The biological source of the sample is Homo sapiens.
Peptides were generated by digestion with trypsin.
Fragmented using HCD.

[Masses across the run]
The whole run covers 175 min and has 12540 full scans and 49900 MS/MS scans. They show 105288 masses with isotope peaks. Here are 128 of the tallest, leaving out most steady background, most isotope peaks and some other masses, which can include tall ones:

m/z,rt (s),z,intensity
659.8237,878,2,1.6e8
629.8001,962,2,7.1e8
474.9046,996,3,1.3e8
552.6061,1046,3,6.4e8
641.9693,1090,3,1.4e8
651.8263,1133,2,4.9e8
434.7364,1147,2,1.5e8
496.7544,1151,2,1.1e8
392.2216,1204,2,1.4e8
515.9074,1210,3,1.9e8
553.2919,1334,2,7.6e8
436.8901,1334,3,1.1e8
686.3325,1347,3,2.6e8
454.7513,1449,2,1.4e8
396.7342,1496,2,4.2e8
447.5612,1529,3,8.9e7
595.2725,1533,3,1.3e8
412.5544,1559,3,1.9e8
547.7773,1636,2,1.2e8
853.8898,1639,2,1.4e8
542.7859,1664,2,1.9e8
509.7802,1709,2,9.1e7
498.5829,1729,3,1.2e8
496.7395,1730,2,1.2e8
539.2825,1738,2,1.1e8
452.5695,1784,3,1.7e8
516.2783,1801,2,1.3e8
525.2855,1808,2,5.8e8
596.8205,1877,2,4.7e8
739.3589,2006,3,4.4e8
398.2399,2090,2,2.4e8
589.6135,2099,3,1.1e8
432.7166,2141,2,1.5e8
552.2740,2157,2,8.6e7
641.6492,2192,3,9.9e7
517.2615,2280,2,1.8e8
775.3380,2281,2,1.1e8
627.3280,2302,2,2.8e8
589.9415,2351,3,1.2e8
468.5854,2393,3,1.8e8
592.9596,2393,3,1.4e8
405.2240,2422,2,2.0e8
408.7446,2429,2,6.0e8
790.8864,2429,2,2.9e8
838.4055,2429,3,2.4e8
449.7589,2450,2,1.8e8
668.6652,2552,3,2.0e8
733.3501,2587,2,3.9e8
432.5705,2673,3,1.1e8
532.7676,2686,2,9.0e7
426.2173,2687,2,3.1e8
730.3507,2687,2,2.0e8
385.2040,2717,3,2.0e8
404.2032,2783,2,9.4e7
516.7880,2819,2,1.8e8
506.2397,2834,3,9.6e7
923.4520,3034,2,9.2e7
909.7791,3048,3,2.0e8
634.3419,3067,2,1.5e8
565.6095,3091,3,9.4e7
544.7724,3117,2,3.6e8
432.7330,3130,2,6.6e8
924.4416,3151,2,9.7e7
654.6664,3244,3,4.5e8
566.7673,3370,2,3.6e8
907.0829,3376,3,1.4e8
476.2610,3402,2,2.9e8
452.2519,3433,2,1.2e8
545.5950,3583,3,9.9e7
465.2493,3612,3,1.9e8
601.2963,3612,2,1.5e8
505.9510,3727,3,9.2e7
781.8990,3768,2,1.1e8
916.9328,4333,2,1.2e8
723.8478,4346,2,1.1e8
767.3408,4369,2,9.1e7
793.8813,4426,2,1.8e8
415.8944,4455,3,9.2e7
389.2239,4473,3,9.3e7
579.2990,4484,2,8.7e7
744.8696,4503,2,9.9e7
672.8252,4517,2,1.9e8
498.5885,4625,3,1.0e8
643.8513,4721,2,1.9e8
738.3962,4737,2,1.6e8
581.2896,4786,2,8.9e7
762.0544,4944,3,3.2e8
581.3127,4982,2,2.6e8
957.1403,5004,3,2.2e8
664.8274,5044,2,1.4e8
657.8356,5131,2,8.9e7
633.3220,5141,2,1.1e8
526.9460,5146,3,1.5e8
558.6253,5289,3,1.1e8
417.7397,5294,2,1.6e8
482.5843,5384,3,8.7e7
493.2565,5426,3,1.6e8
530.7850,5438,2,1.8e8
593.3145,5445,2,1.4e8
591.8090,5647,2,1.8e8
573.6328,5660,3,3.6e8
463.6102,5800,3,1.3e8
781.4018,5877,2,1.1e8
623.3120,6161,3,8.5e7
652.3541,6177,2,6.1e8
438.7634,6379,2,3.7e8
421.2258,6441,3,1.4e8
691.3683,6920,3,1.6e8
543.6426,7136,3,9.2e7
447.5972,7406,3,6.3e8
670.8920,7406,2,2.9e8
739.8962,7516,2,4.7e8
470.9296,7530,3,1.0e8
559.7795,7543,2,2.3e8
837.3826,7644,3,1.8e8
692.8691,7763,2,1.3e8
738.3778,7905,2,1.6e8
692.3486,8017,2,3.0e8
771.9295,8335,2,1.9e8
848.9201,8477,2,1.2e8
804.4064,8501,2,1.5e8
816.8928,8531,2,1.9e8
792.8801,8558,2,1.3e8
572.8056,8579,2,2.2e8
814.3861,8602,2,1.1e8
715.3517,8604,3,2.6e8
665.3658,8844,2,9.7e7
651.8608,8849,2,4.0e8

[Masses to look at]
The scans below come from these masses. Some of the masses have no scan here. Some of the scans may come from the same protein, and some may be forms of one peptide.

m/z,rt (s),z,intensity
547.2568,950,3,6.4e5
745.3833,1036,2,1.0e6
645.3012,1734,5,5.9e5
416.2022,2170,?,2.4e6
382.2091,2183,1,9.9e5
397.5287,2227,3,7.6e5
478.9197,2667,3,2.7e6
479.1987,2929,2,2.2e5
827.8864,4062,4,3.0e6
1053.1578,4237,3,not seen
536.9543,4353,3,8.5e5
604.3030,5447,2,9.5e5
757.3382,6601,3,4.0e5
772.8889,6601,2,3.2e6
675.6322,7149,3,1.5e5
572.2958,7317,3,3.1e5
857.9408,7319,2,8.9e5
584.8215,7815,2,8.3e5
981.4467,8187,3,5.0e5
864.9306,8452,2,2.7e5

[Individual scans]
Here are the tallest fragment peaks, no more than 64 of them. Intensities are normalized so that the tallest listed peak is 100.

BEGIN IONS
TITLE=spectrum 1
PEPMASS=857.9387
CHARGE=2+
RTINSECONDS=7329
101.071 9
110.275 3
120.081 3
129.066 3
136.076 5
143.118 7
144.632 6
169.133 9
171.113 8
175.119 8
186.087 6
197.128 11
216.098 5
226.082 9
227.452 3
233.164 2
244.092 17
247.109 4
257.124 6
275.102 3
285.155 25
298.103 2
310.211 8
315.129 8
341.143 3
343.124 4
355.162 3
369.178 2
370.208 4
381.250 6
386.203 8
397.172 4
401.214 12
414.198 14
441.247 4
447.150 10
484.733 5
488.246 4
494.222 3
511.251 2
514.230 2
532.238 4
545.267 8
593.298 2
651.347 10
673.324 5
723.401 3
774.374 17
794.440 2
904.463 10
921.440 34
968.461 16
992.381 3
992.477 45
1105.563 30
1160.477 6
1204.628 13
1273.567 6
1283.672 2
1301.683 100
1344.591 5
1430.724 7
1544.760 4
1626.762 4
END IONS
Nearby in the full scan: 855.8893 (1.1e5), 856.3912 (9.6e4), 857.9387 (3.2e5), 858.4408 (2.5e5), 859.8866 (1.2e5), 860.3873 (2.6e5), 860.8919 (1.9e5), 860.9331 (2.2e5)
Peptide: VANEPVLAFTQGSPER
Est. probability: 99%
From: Delta-1-pyrroline-5-carboxylate dehydrogenase, mitochondrial (ALDH4A1, P30038)
Fragment matches: 101.071: immonium Q | 120.081: immonium F | 143.118: a2 | 169.133: int PV-CO | 171.113: b2 | 175.119: y1 | 186.087: int AN | 197.128: int PV | 216.098: int NE-CO | 226.082: int NE-H2O | 244.092: int NE | 285.155: b3 | 310.211: int PVL | 315.129: int ANE | 341.143: int NEP | 381.250: int PVLA | 386.203: a4 | 397.172: b4-NH3 | 401.214: y3 | 414.198: b4 | 488.246: y4 | 494.222: b5-NH3 | 511.251: b5 | 545.267: y5 | 593.298: b6-NH3 | 651.347: y12^2+ | 673.324: y6 | 723.401: b7 | 774.374: y7 | 794.440: b8 | 921.440: y8 | 992.477: y9 | 1105.563: y10 | 1204.628: y11 | 1283.672: y12-H2O | 1301.683: y12 | 1430.724: y13 | 1544.760: y14

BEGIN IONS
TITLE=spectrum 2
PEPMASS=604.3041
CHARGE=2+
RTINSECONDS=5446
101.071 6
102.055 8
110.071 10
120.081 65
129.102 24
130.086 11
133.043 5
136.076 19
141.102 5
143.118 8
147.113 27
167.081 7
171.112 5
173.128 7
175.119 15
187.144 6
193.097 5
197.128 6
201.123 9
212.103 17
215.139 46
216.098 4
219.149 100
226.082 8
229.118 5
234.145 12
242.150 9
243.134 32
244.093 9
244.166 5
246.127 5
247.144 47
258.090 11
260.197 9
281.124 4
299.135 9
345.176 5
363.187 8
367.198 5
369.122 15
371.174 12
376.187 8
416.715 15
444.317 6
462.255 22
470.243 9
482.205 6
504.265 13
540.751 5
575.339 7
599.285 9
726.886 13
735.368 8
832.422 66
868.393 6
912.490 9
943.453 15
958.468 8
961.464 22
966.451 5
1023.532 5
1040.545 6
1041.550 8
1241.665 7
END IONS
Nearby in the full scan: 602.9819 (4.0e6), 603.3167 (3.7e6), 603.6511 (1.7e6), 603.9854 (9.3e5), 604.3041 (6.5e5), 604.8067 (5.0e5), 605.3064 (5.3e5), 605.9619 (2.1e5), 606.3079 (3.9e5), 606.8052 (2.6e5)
Peptide: FVEPC(+57.02)IVESK
Est. probability: 99%
From: Delta-1-pyrroline-5-carboxylate dehydrogenase, mitochondrial (ALDH4A1, P30038)
Fragment matches: 102.055: immonium E | 120.081: immonium F | 129.102: y1-H2O | 130.086: y1-NH3 | 133.043: immonium C(cam) | 147.113: y1 | 201.123: int VE-CO | 219.149: a2 | 229.118: int VE | 234.145: y2 | 247.144: b2 | 258.090: int PC(+57.02) | 345.176: y3-H2O | 363.187: y3 | 371.174: int PC(+57.02)I | 376.187: b3 | 416.715: y7^2+ | 462.255: y4 | 470.243: int PC(+57.02)IV | 575.339: y5 | 599.285: int PC(+57.02)IVE | 735.368: y6 | 832.422: y7 | 943.453: y8-H2O | 961.464: y8

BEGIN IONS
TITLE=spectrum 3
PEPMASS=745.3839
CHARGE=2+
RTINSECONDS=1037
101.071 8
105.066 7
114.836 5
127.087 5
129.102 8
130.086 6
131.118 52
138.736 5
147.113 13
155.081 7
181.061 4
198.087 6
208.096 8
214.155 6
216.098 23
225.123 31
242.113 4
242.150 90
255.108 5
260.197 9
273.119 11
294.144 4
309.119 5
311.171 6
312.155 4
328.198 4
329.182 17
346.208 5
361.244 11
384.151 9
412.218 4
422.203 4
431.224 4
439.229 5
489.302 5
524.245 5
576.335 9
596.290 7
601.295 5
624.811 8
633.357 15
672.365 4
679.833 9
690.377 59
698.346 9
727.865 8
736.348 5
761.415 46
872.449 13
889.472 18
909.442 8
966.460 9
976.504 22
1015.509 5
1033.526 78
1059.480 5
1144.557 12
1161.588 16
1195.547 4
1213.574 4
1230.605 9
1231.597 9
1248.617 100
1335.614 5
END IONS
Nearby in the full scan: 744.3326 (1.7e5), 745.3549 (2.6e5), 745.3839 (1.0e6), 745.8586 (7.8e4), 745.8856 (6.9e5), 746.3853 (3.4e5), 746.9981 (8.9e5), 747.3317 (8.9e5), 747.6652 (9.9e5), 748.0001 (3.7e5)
Peptide: LQSQGSQAGGSQTLK
Est. probability: 99%
From: Septin-6 (SEPTIN6, Q14141)
Fragment matches: 101.071: immonium Q | 129.102: y1-H2O | 130.086: y1-NH3 | 147.113: y1 | 198.087: int QS-H2O | 214.155: a2 | 216.098: int QS | 225.123: b2-NH3 | 242.150: b2 | 255.108: int SQG-H2O | 260.197: y2 | 273.119: int SQG | 311.171: b3-H2O | 312.155: b3-NH3 | 329.182: b3 | 361.244: y3 | 439.229: b4-H2O | 489.302: y4 | 576.335: y5 | 601.295: b6 | 624.811: y13^2+ | 633.357: y6 | 672.365: y7-H2O | 679.833: y14-H2O^2+ | 690.377: y7 | 761.415: y8 | 872.449: y9-NH3 | 889.472: y9 | 976.504: y10 | 1015.509: y11-H2O | 1033.526: y11 | 1144.557: y12-NH3 | 1161.588: y12 | 1230.605: y13-H2O | 1231.597: y13-NH3 | 1248.617: y13

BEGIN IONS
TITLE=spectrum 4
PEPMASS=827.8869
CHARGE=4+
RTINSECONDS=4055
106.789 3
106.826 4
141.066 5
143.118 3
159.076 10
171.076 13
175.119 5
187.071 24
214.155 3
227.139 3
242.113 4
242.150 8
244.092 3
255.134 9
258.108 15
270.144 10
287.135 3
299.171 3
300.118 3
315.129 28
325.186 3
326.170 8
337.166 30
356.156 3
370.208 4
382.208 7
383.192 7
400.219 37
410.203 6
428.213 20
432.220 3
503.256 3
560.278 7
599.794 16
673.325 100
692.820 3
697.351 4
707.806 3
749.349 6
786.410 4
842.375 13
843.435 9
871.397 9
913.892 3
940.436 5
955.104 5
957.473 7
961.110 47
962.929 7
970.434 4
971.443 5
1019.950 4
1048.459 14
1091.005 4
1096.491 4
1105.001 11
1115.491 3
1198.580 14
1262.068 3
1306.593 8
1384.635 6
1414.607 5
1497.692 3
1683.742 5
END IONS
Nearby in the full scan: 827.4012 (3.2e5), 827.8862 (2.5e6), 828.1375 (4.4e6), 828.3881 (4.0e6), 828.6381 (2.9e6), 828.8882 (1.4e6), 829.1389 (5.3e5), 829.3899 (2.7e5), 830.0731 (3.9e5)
Peptide: GEAGIP(+15.99)GVP(+15.99)GAKGEDGKDGSP(+15.99)GEP(+15.99)GANGLP(+15.99)GAAGER
Est. probability: 40%
From: Collagen alpha-1(III) chain (COL3A1, P02461), if the peptide is right
Fragment matches: 159.076: a2 | 171.076: int P(+15.99)G | 175.119: y1 | 187.071: b2 | 227.139: int IP(+15.99) | 242.113: int P(+15.99)GA | 242.150: int AGI | 258.108: b3 | 270.144: int P(+15.99)GV | 287.135: y2-NH3 | 300.118: int P(+15.99)GE | 315.129: b4 | 337.166: y7^2+ | 356.156: int P(+15.99)GAN | 370.208: int P(+15.99)GAK | 383.192: int P(+15.99)GVP(+15.99) | 400.219: a5 | 410.203: b5-H2O | 428.213: b5 | 432.220: y4 | 503.256: y5 | 560.278: y6 | 599.794: y13^2+ | 673.325: y7 | 692.820: y15^2+ | 697.351: b8 | 749.349: y16^2+ | 786.410: y8 | 843.435: y9 | 871.397: y28^3+ | 957.473: y10 | 961.110: y31^3+ | 971.443: y21^2+ | 1019.950: y22-H2O^2+ | 1198.580: y13 | 1262.068: b28^2+ | 1306.593: y28^2+ | 1384.635: y15 | 1497.692: y16

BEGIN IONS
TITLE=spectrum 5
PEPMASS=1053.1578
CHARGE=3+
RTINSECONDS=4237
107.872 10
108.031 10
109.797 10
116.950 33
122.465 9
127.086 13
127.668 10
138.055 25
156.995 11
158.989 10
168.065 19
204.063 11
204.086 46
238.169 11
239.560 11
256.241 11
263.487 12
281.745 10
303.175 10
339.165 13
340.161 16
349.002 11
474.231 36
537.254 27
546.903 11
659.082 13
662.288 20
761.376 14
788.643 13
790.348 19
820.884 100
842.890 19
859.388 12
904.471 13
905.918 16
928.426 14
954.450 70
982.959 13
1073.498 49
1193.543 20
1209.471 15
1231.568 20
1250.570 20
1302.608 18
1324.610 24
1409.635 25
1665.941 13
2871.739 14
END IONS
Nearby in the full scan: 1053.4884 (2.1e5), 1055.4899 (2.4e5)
Peptide: GGAGPP(+15.99)GP(+15.99)EGGKGAAGPP(+15.99)GPP(+15.99)GAAGTP(+15.99)GLQGMP(+15.99)GER
Est. probability: 35%
From: Collagen alpha-1(III) chain (COL3A1, P02461), if the peptide is right
Fragment matches: 339.165: int AGPP(+15.99) | 340.161: b5 | 474.231: y4 | 537.254: y10^2+ | 662.288: y6 | 790.348: y7 | 820.884: y17^2+ | 905.918: y19^2+ | 928.426: b23^2+ | 954.450: y20^2+ | 982.959: y21^2+ | 1073.498: y10 | 1193.543: b15 | 1231.568: y12 | 1250.570: b16 | 1302.608: y13 | 1324.610: y29^2+ | 1409.635: y31^2+

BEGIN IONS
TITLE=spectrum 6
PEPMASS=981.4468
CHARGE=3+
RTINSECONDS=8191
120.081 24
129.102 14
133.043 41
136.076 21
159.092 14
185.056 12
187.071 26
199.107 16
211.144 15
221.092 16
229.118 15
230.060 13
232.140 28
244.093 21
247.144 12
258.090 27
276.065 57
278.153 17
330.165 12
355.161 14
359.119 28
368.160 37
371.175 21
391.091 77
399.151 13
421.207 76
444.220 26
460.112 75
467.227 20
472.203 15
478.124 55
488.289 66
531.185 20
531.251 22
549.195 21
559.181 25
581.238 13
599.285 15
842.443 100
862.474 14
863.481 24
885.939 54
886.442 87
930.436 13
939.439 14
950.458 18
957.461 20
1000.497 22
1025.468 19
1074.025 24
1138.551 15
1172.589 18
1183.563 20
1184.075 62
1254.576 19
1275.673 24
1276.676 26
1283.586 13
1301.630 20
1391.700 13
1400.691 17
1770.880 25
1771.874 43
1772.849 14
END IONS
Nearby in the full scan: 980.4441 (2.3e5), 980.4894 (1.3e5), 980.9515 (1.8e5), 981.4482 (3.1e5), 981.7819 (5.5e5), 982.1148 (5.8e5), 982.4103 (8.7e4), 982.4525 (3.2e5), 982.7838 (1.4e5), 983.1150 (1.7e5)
Peptide: C(+57.02)DDSVGYFVEPC(+57.02)IVESKDPQEPIMK
Est. probability: 99%
From: Delta-1-pyrroline-5-carboxylate dehydrogenase, mitochondrial (ALDH4A1, P30038)
Fragment matches: 120.081: immonium F | 129.102: y1-H2O | 133.043: a1 | 136.076: immonium Y | 211.144: int PI | 221.092: int GY | 229.118: int VE | 247.144: int FV | 258.090: int PC(+57.02) | 276.065: b2 | 278.153: y2 | 355.161: int PQE | 368.160: int GYF | 371.175: int PC(+57.02)I | 391.091: b3 | 460.112: b4-H2O | 467.227: int VGYF | 478.124: b4 | 488.289: y4 | 559.181: b5-H2O | 599.285: int PC(+57.02)IVE | 842.443: y7 | 885.939: y15^2+ | 886.442: y15^2+ M+1 | 950.458: y16^2+ | 957.461: y8 | 1172.589: y10 | 1183.563: y20^2+ | 1301.630: y11 | 1400.691: y12 | 1770.880: y15 | 1771.874: y15 M+1

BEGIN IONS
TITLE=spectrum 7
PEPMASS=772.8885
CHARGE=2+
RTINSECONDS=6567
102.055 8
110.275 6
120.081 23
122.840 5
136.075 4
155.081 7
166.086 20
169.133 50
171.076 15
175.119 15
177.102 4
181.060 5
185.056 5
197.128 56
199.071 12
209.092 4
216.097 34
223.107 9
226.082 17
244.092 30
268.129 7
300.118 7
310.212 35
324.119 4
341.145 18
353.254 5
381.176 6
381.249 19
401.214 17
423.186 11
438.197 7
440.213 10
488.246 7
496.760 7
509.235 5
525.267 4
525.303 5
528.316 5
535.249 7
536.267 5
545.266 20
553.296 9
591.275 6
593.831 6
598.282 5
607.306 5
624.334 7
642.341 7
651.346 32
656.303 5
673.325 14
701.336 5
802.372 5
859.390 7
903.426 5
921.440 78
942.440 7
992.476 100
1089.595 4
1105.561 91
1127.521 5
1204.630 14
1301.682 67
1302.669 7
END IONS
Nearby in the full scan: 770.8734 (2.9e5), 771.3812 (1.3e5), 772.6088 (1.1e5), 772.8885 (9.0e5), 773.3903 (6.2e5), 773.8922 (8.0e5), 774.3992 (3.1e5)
Compared with scan 1, the neutral mass is about 170.10 Da lighter. The peaks in common include that scan's y5, y6, y8, y9, y10, y11, y12 and y12^2+. Shifted by that mass: scan 1's b4 to 244.092 (b2 here), b5 to 341.145 (b3 here), b7 to 553.296 (b5 here), b8 to 624.334 (b6 here).
Peptide: NEPVLAFTQGSPER
Est. probability: 99%
From: Delta-1-pyrroline-5-carboxylate dehydrogenase, mitochondrial (ALDH4A1, P30038)
Fragment matches: 102.055: immonium E | 120.081: immonium F | 169.133: int PV-CO | 175.119: y1 | 197.128: int PV | 216.097: a2 | 226.082: b2-H2O | 244.092: b2 | 310.212: int PVL | 324.119: b3-NH3 | 341.145: b3 | 381.249: int PVLA | 401.214: y3 | 423.186: b4-NH3 | 440.213: b4 | 488.246: y4 | 525.303: a5 | 528.316: int PVLAF | 536.267: b5-NH3 | 545.266: y5 | 553.296: b5 | 607.306: b6-NH3 | 624.334: b6 | 642.341: y12-H2O^2+ | 651.346: y12^2+ | 656.303: y6-NH3 | 673.325: y6 | 903.426: y8-H2O | 921.440: y8 | 992.476: y9 | 1105.561: y10 | 1204.630: y11 | 1301.682: y12

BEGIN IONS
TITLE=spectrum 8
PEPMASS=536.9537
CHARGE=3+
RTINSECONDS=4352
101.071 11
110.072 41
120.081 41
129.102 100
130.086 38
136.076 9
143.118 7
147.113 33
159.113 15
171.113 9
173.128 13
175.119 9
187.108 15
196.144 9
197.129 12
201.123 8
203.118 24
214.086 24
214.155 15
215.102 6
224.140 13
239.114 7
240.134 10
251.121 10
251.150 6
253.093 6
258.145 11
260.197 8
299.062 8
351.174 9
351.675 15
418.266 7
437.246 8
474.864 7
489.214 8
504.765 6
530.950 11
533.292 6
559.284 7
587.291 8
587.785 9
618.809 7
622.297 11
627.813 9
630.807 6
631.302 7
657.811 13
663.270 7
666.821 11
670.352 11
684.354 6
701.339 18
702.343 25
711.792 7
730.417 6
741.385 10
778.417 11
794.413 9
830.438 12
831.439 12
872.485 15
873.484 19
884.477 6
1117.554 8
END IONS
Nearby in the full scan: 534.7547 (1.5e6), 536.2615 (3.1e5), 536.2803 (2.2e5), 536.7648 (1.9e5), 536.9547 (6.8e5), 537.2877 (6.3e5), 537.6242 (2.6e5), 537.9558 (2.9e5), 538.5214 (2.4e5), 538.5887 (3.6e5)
Peptide: QLIHTFQAHDSAIK
Est. probability: 99%
From: DmX-like protein 2 (DMXL2, Q8TDJ6)
Fragment matches: 101.071: a1 | 110.072: immonium H | 120.081: immonium F | 129.102: y1-H2O | 130.086: y1-NH3 | 147.113: y1 | 201.123: y4-NH3^2+ | 214.155: a2 | 224.140: b2-H2O | 258.145: y5-H2O^2+ | 260.197: y2 | 418.266: y4 | 530.950: precursor-H2O^3+ | 533.292: y5 | 559.284: y10^2+ | 587.291: b10-H2O^2+ | 587.785: b10-NH3^2+ | 618.809: y11-H2O^2+ | 627.813: y11^2+ | 630.807: b11-H2O^2+ | 631.302: b11-NH3^2+ | 666.821: b12-NH3^2+ | 670.352: y6 | 684.354: y12^2+ | 741.385: y7 | 1117.554: y10

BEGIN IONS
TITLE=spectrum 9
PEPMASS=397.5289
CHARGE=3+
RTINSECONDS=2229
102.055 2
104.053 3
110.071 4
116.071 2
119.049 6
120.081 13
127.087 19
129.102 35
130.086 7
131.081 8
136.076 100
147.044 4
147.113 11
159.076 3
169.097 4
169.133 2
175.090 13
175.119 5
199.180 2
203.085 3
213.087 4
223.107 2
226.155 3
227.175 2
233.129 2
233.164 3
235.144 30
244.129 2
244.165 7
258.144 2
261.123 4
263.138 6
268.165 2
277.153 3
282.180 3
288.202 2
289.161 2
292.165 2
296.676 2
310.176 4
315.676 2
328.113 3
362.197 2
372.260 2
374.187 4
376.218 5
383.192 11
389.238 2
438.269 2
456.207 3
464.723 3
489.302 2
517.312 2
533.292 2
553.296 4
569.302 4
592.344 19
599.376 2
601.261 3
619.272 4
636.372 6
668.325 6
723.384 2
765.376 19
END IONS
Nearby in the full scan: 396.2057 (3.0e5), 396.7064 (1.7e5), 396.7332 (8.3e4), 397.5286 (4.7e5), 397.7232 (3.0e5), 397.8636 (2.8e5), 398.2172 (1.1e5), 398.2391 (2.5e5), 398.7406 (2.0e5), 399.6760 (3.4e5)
Peptide: YVYPDDKYK
Est. probability: 99%
From: Delta-1-pyrroline-5-carboxylate dehydrogenase, mitochondrial (ALDH4A1, P30038)
Fragment matches: 129.102: y1-H2O | 130.086: y1-NH3 | 136.076: immonium Y | 147.113: y1 | 213.087: int PD | 233.129: int YP-CO | 235.144: a2 | 244.129: int DK | 261.123: int YP | 263.138: b2 | 277.153: y4^2+ | 292.165: y2-H2O | 310.176: y2 | 328.113: int PDD | 374.187: y6-H2O^2+ | 383.192: y6^2+ | 438.269: y3 | 456.207: y7-NH3^2+ | 464.723: y7^2+ | 553.296: y4 | 619.272: int PDDKY | 668.325: y5 | 765.376: y6

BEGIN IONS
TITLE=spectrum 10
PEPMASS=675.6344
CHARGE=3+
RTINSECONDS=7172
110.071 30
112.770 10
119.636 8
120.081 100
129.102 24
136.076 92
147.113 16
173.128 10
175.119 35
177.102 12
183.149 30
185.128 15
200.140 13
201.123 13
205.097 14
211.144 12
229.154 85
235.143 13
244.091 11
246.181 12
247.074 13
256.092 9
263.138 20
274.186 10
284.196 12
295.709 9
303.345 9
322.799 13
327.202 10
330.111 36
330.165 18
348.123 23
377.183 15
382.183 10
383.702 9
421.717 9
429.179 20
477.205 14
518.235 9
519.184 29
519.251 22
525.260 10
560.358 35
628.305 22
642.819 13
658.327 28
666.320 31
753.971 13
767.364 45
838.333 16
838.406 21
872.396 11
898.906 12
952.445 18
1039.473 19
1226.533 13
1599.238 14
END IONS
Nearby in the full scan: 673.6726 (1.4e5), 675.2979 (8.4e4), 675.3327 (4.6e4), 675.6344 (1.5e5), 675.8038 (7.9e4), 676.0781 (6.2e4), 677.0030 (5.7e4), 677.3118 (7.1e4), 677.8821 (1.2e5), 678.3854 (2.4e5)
Peptide: no peptide assigned

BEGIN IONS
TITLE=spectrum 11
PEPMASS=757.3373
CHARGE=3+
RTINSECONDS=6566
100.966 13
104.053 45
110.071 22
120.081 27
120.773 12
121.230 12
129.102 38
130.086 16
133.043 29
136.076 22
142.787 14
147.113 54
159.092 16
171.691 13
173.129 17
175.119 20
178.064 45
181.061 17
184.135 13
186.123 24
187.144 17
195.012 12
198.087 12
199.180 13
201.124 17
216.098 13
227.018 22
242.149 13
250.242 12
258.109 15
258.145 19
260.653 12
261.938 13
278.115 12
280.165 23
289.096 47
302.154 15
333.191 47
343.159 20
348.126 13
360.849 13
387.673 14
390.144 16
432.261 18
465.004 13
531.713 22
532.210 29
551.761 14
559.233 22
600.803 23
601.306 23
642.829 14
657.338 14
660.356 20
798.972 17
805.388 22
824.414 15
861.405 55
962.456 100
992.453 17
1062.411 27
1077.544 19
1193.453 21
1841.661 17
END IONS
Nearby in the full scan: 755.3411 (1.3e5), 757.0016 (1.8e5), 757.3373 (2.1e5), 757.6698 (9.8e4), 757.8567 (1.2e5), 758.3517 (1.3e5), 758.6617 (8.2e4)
Peptide: C(+57.02)QTQDKDADMLTGDEQVWK with an M+2 precursor
Est. probability: 99%
From: Histone-lysine N-methyltransferase SMYD3 (SMYD3, Q9H7B4)
Fragment matches: 104.053: immonium M | 129.102: y1-H2O | 130.086: y1-NH3 | 133.043: a1 | 147.113: y1 | 159.092: immonium W | 289.096: b2 | 333.191: y2 | 390.144: b3 | 432.261: y3 | 531.713: b9^2+ | 532.210: b9^2+ M+1 | 861.405: y7 | 962.456: y8 | 1062.411: b9 | 1193.453: b10

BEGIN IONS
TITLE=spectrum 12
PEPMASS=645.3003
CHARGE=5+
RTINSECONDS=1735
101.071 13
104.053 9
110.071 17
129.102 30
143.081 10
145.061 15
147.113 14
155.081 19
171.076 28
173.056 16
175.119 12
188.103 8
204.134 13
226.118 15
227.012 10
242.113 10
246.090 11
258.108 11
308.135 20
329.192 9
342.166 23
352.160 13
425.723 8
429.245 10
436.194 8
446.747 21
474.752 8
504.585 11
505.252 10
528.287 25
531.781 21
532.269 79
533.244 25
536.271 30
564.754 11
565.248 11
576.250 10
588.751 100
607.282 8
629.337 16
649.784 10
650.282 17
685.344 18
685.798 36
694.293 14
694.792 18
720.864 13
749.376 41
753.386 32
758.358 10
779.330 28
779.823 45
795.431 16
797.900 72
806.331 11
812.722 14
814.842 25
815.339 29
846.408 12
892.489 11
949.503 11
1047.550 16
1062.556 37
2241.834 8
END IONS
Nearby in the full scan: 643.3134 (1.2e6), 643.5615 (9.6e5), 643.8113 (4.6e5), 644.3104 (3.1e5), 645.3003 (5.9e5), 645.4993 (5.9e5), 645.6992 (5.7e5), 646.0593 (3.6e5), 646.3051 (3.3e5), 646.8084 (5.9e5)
Peptide: DGSP(+15.99)GGKGDRGENGSP(+15.99)GAPGAP(+15.99)GHP(+15.99)GPP(+15.99)GPVGPAGK
Est. probability: 30%
From: Collagen alpha-1(III) chain (COL3A1, P02461), if the peptide is right
Fragment matches: 110.071: immonium H | 129.102: y1-H2O | 143.081: int P(+15.99)G-CO | 145.061: a2 | 147.113: y1 | 155.081: int PG | 171.076: int P(+15.99)G | 173.056: b2 | 204.134: y2 | 226.118: int GAP | 242.113: int P(+15.99)GA | 258.108: int GSP(+15.99) | 308.135: b7^2+ | 429.245: y5 | 446.747: y10^2+ | 531.781: y12^2+ | 532.269: y18^3+ | 533.244: int PGAP(+15.99)GH | 565.248: b12^2+ | 685.344: y15^2+ | 694.293: b15^2+ | 694.792: b15^2+ M+1 | 720.864: y16^2+ | 749.376: y17^2+ | 779.330: b17^2+ | 795.431: y9 | 797.900: y18^2+ | 806.331: b18-NH3^2+ | 812.722: y27^3+ | 814.842: b18^2+ | 815.339: b18^2+ M+1 | 892.489: y10 | 949.503: y11 | 1062.556: y12

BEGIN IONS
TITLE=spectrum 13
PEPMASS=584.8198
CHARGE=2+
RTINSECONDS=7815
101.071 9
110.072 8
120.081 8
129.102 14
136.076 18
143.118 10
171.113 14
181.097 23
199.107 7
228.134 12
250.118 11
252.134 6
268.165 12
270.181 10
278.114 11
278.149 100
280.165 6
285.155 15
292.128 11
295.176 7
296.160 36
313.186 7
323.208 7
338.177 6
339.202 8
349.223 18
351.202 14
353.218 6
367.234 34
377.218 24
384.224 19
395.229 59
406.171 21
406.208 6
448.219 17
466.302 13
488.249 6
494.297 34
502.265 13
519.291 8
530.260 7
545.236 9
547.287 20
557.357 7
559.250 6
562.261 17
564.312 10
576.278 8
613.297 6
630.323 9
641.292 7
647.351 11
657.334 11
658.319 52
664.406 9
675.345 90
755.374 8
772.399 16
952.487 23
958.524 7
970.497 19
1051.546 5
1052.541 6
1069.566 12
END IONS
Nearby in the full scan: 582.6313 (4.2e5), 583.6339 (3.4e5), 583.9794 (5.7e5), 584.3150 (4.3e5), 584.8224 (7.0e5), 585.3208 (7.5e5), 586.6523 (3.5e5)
Peptide: TVPPVLNDWK
Est. probability: 40%
From: DmX-like protein 2 (DMXL2, Q8TDJ6), if the peptide is right
Fragment matches: 129.102: y1-H2O | 270.181: a3 | 280.165: b3-H2O | 338.177: y5^2+ | 367.234: a4 | 377.218: b4-H2O | 395.229: b4 | 448.219: y3 | 466.302: a5 | 494.297: b5 | 545.236: y4-NH3 | 562.261: y4 | 657.334: y5-H2O | 658.319: y5-NH3 | 675.345: y5

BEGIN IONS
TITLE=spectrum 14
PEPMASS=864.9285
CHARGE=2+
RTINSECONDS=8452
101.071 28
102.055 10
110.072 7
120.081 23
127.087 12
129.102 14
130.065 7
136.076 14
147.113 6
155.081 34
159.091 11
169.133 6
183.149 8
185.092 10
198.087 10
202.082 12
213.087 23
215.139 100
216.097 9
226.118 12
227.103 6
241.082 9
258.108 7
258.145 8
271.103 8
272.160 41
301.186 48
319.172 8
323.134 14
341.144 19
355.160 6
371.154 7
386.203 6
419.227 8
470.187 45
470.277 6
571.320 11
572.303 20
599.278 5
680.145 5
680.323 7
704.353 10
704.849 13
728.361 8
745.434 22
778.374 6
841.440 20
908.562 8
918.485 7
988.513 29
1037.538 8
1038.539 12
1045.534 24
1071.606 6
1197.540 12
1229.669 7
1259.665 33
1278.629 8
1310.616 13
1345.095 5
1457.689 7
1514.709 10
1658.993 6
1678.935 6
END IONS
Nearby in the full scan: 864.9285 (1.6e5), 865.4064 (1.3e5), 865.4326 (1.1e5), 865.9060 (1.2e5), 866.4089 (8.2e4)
Peptide: DPQEPIMKEEIFGPV
Est. probability: 99%
From: Delta-1-pyrroline-5-carboxylate dehydrogenase, mitochondrial (ALDH4A1, P30038)
Fragment matches: 101.071: immonium Q | 102.055: immonium E | 120.081: immonium F | 127.087: int GP-CO | 155.081: int GP | 185.092: a2 | 213.087: b2 | 215.139: y2 | 226.118: int PQ | 227.103: int EP | 258.108: int QE | 258.145: int KE | 272.160: y3 | 323.134: b3-H2O | 341.144: b3 | 355.160: int PQE | 419.227: y4 | 470.187: b4 | 470.277: int PIMK | 599.278: b10^2+ | 680.323: b6 | 728.361: int PIMKEE | 918.485: y8 | 1197.540: b10 | 1259.665: y11 | 1310.616: b11 | 1457.689: b12 | 1514.709: b13

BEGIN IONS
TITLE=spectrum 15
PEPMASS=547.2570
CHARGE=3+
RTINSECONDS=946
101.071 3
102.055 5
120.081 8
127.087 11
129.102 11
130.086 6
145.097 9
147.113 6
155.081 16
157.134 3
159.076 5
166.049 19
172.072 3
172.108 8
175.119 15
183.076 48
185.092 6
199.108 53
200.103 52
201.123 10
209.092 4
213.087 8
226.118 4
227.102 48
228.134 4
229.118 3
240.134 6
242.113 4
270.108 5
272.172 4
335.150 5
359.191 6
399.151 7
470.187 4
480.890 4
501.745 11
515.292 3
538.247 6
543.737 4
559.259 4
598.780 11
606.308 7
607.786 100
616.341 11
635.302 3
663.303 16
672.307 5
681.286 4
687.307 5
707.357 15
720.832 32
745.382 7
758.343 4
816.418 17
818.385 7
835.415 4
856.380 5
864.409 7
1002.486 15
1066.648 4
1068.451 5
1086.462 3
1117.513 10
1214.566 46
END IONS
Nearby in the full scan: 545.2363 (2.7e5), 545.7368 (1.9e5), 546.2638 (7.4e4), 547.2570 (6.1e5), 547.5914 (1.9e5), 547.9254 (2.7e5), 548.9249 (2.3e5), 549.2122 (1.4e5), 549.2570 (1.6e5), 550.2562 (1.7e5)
Peptide: AQPEPDGEAETRPDK
Est. probability: 99%
From: KN motif and ankyrin repeat domain-containing protein 3 (KANK3, Q6NY19)
Fragment matches: 101.071: immonium Q | 102.055: immonium E | 129.102: y1-H2O | 130.086: y1-NH3 | 147.113: y1 | 172.108: a2 | 183.076: b2-NH3 | 185.092: int PD-CO | 199.108: int PE-CO | 200.103: b2 | 209.092: int PE-H2O | 213.087: int PD | 226.118: int QP | 227.102: int PE | 270.108: int PDG | 359.191: y3 | 399.151: int EPDG | 470.187: int PDGEA | 480.890: y13^3+ | 501.745: y9^2+ | 515.292: y4 | 559.259: y10^2+ | 598.780: y11-H2O^2+ | 607.786: y11^2+ | 616.341: y5 | 663.303: y12-H2O^2+ | 672.307: y12^2+ | 720.832: y13^2+ | 745.382: y6 | 816.418: y7 | 1002.486: y9 | 1117.513: y10 | 1214.566: y11

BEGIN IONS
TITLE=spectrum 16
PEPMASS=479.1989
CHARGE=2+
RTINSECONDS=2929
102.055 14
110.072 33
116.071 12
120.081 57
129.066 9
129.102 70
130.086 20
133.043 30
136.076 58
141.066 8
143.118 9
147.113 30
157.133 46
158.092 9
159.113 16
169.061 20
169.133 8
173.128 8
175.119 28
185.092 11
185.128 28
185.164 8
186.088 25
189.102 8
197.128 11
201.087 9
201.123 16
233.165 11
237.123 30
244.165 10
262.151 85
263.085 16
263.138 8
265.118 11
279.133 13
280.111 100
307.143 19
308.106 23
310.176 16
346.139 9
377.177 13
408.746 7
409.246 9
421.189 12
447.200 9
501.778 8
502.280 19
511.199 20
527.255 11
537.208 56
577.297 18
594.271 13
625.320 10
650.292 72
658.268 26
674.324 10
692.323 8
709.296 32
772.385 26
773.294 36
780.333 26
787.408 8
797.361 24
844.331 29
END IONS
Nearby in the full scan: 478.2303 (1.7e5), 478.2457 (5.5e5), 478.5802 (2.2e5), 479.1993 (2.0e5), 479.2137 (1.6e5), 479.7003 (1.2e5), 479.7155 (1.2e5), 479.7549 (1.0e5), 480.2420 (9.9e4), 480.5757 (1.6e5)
Peptide: C(+57.02)FLC(+57.02)DSR
Est. probability: 98%
From: Laminin subunit beta-2 (LAMB2, P55268) (or a close relative)
Fragment matches: 120.081: immonium F | 133.043: a1 | 158.092: y1-NH3 | 175.119: y1 | 262.151: y2 | 280.111: a2 | 308.106: b2 | 377.177: y3 | 421.189: b3 | 537.208: y4 | 650.292: y5 | 780.333: y6-NH3 | 797.361: y6
Further peaks fit a co-eluting peptide: IADFGM(+15.99)C(+57.02)K (2+), giving 147.113: y1 | 185.128: b2 | 307.143: y2 | 511.199: y4 | 658.268: y5 | 773.294: y6 | 844.331: y7

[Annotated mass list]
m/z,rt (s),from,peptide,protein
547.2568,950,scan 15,AQPEPDGEAETRPDK,KANK3
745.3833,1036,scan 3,LQSQGSQAGGSQTLK,SEPTIN6
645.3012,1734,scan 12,DGSP(+15.99)GGKGDRGENGSP(+15.99)GAPGAP(+15.99)GHP(+15.99)GPP(+15.99)GPVGPAGK (only a guess),"COL3A1, if the peptide is right"
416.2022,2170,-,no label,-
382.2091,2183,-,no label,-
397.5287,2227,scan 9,YVYPDDKYK,ALDH4A1
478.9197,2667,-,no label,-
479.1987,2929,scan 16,C(+57.02)FLC(+57.02)DSR,LAMB2 (or a close relative)
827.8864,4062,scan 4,GEAGIP(+15.99)GVP(+15.99)GAKGEDGKDGSP(+15.99)GEP(+15.99)GANGLP(+15.99)GAAGER (only a guess),"COL3A1, if the peptide is right"
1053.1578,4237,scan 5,GGAGPP(+15.99)GP(+15.99)EGGKGAAGPP(+15.99)GPP(+15.99)GAAGTP(+15.99)GLQGMP(+15.99)GER (only a guess),"COL3A1, if the peptide is right"
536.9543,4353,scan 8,QLIHTFQAHDSAIK,DMXL2
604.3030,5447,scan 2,FVEPC(+57.02)IVESK,ALDH4A1
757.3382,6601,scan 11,C(+57.02)QTQDKDADMLTGDEQVWK with an M+2 precursor,SMYD3
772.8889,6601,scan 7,NEPVLAFTQGSPER,ALDH4A1
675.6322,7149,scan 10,no label,-
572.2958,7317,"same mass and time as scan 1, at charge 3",VANEPVLAFTQGSPER,ALDH4A1
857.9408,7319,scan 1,VANEPVLAFTQGSPER,ALDH4A1
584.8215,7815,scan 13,TVPPVLNDWK (only a guess),"DMXL2, if the peptide is right"
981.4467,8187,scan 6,C(+57.02)DDSVGYFVEPC(+57.02)IVESKDPQEPIMK,ALDH4A1
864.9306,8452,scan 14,DPQEPIMKEEIFGPV,ALDH4A1

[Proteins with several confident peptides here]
- Scans 1, 2, 6, 7, 9 and 14: 6 peptides of Delta-1-pyrroline-5-carboxylate dehydrogenase, mitochondrial (ALDH4A1, P30038). These scans cover residues 32-47, 421-452 and 456-464 of its 563 residues.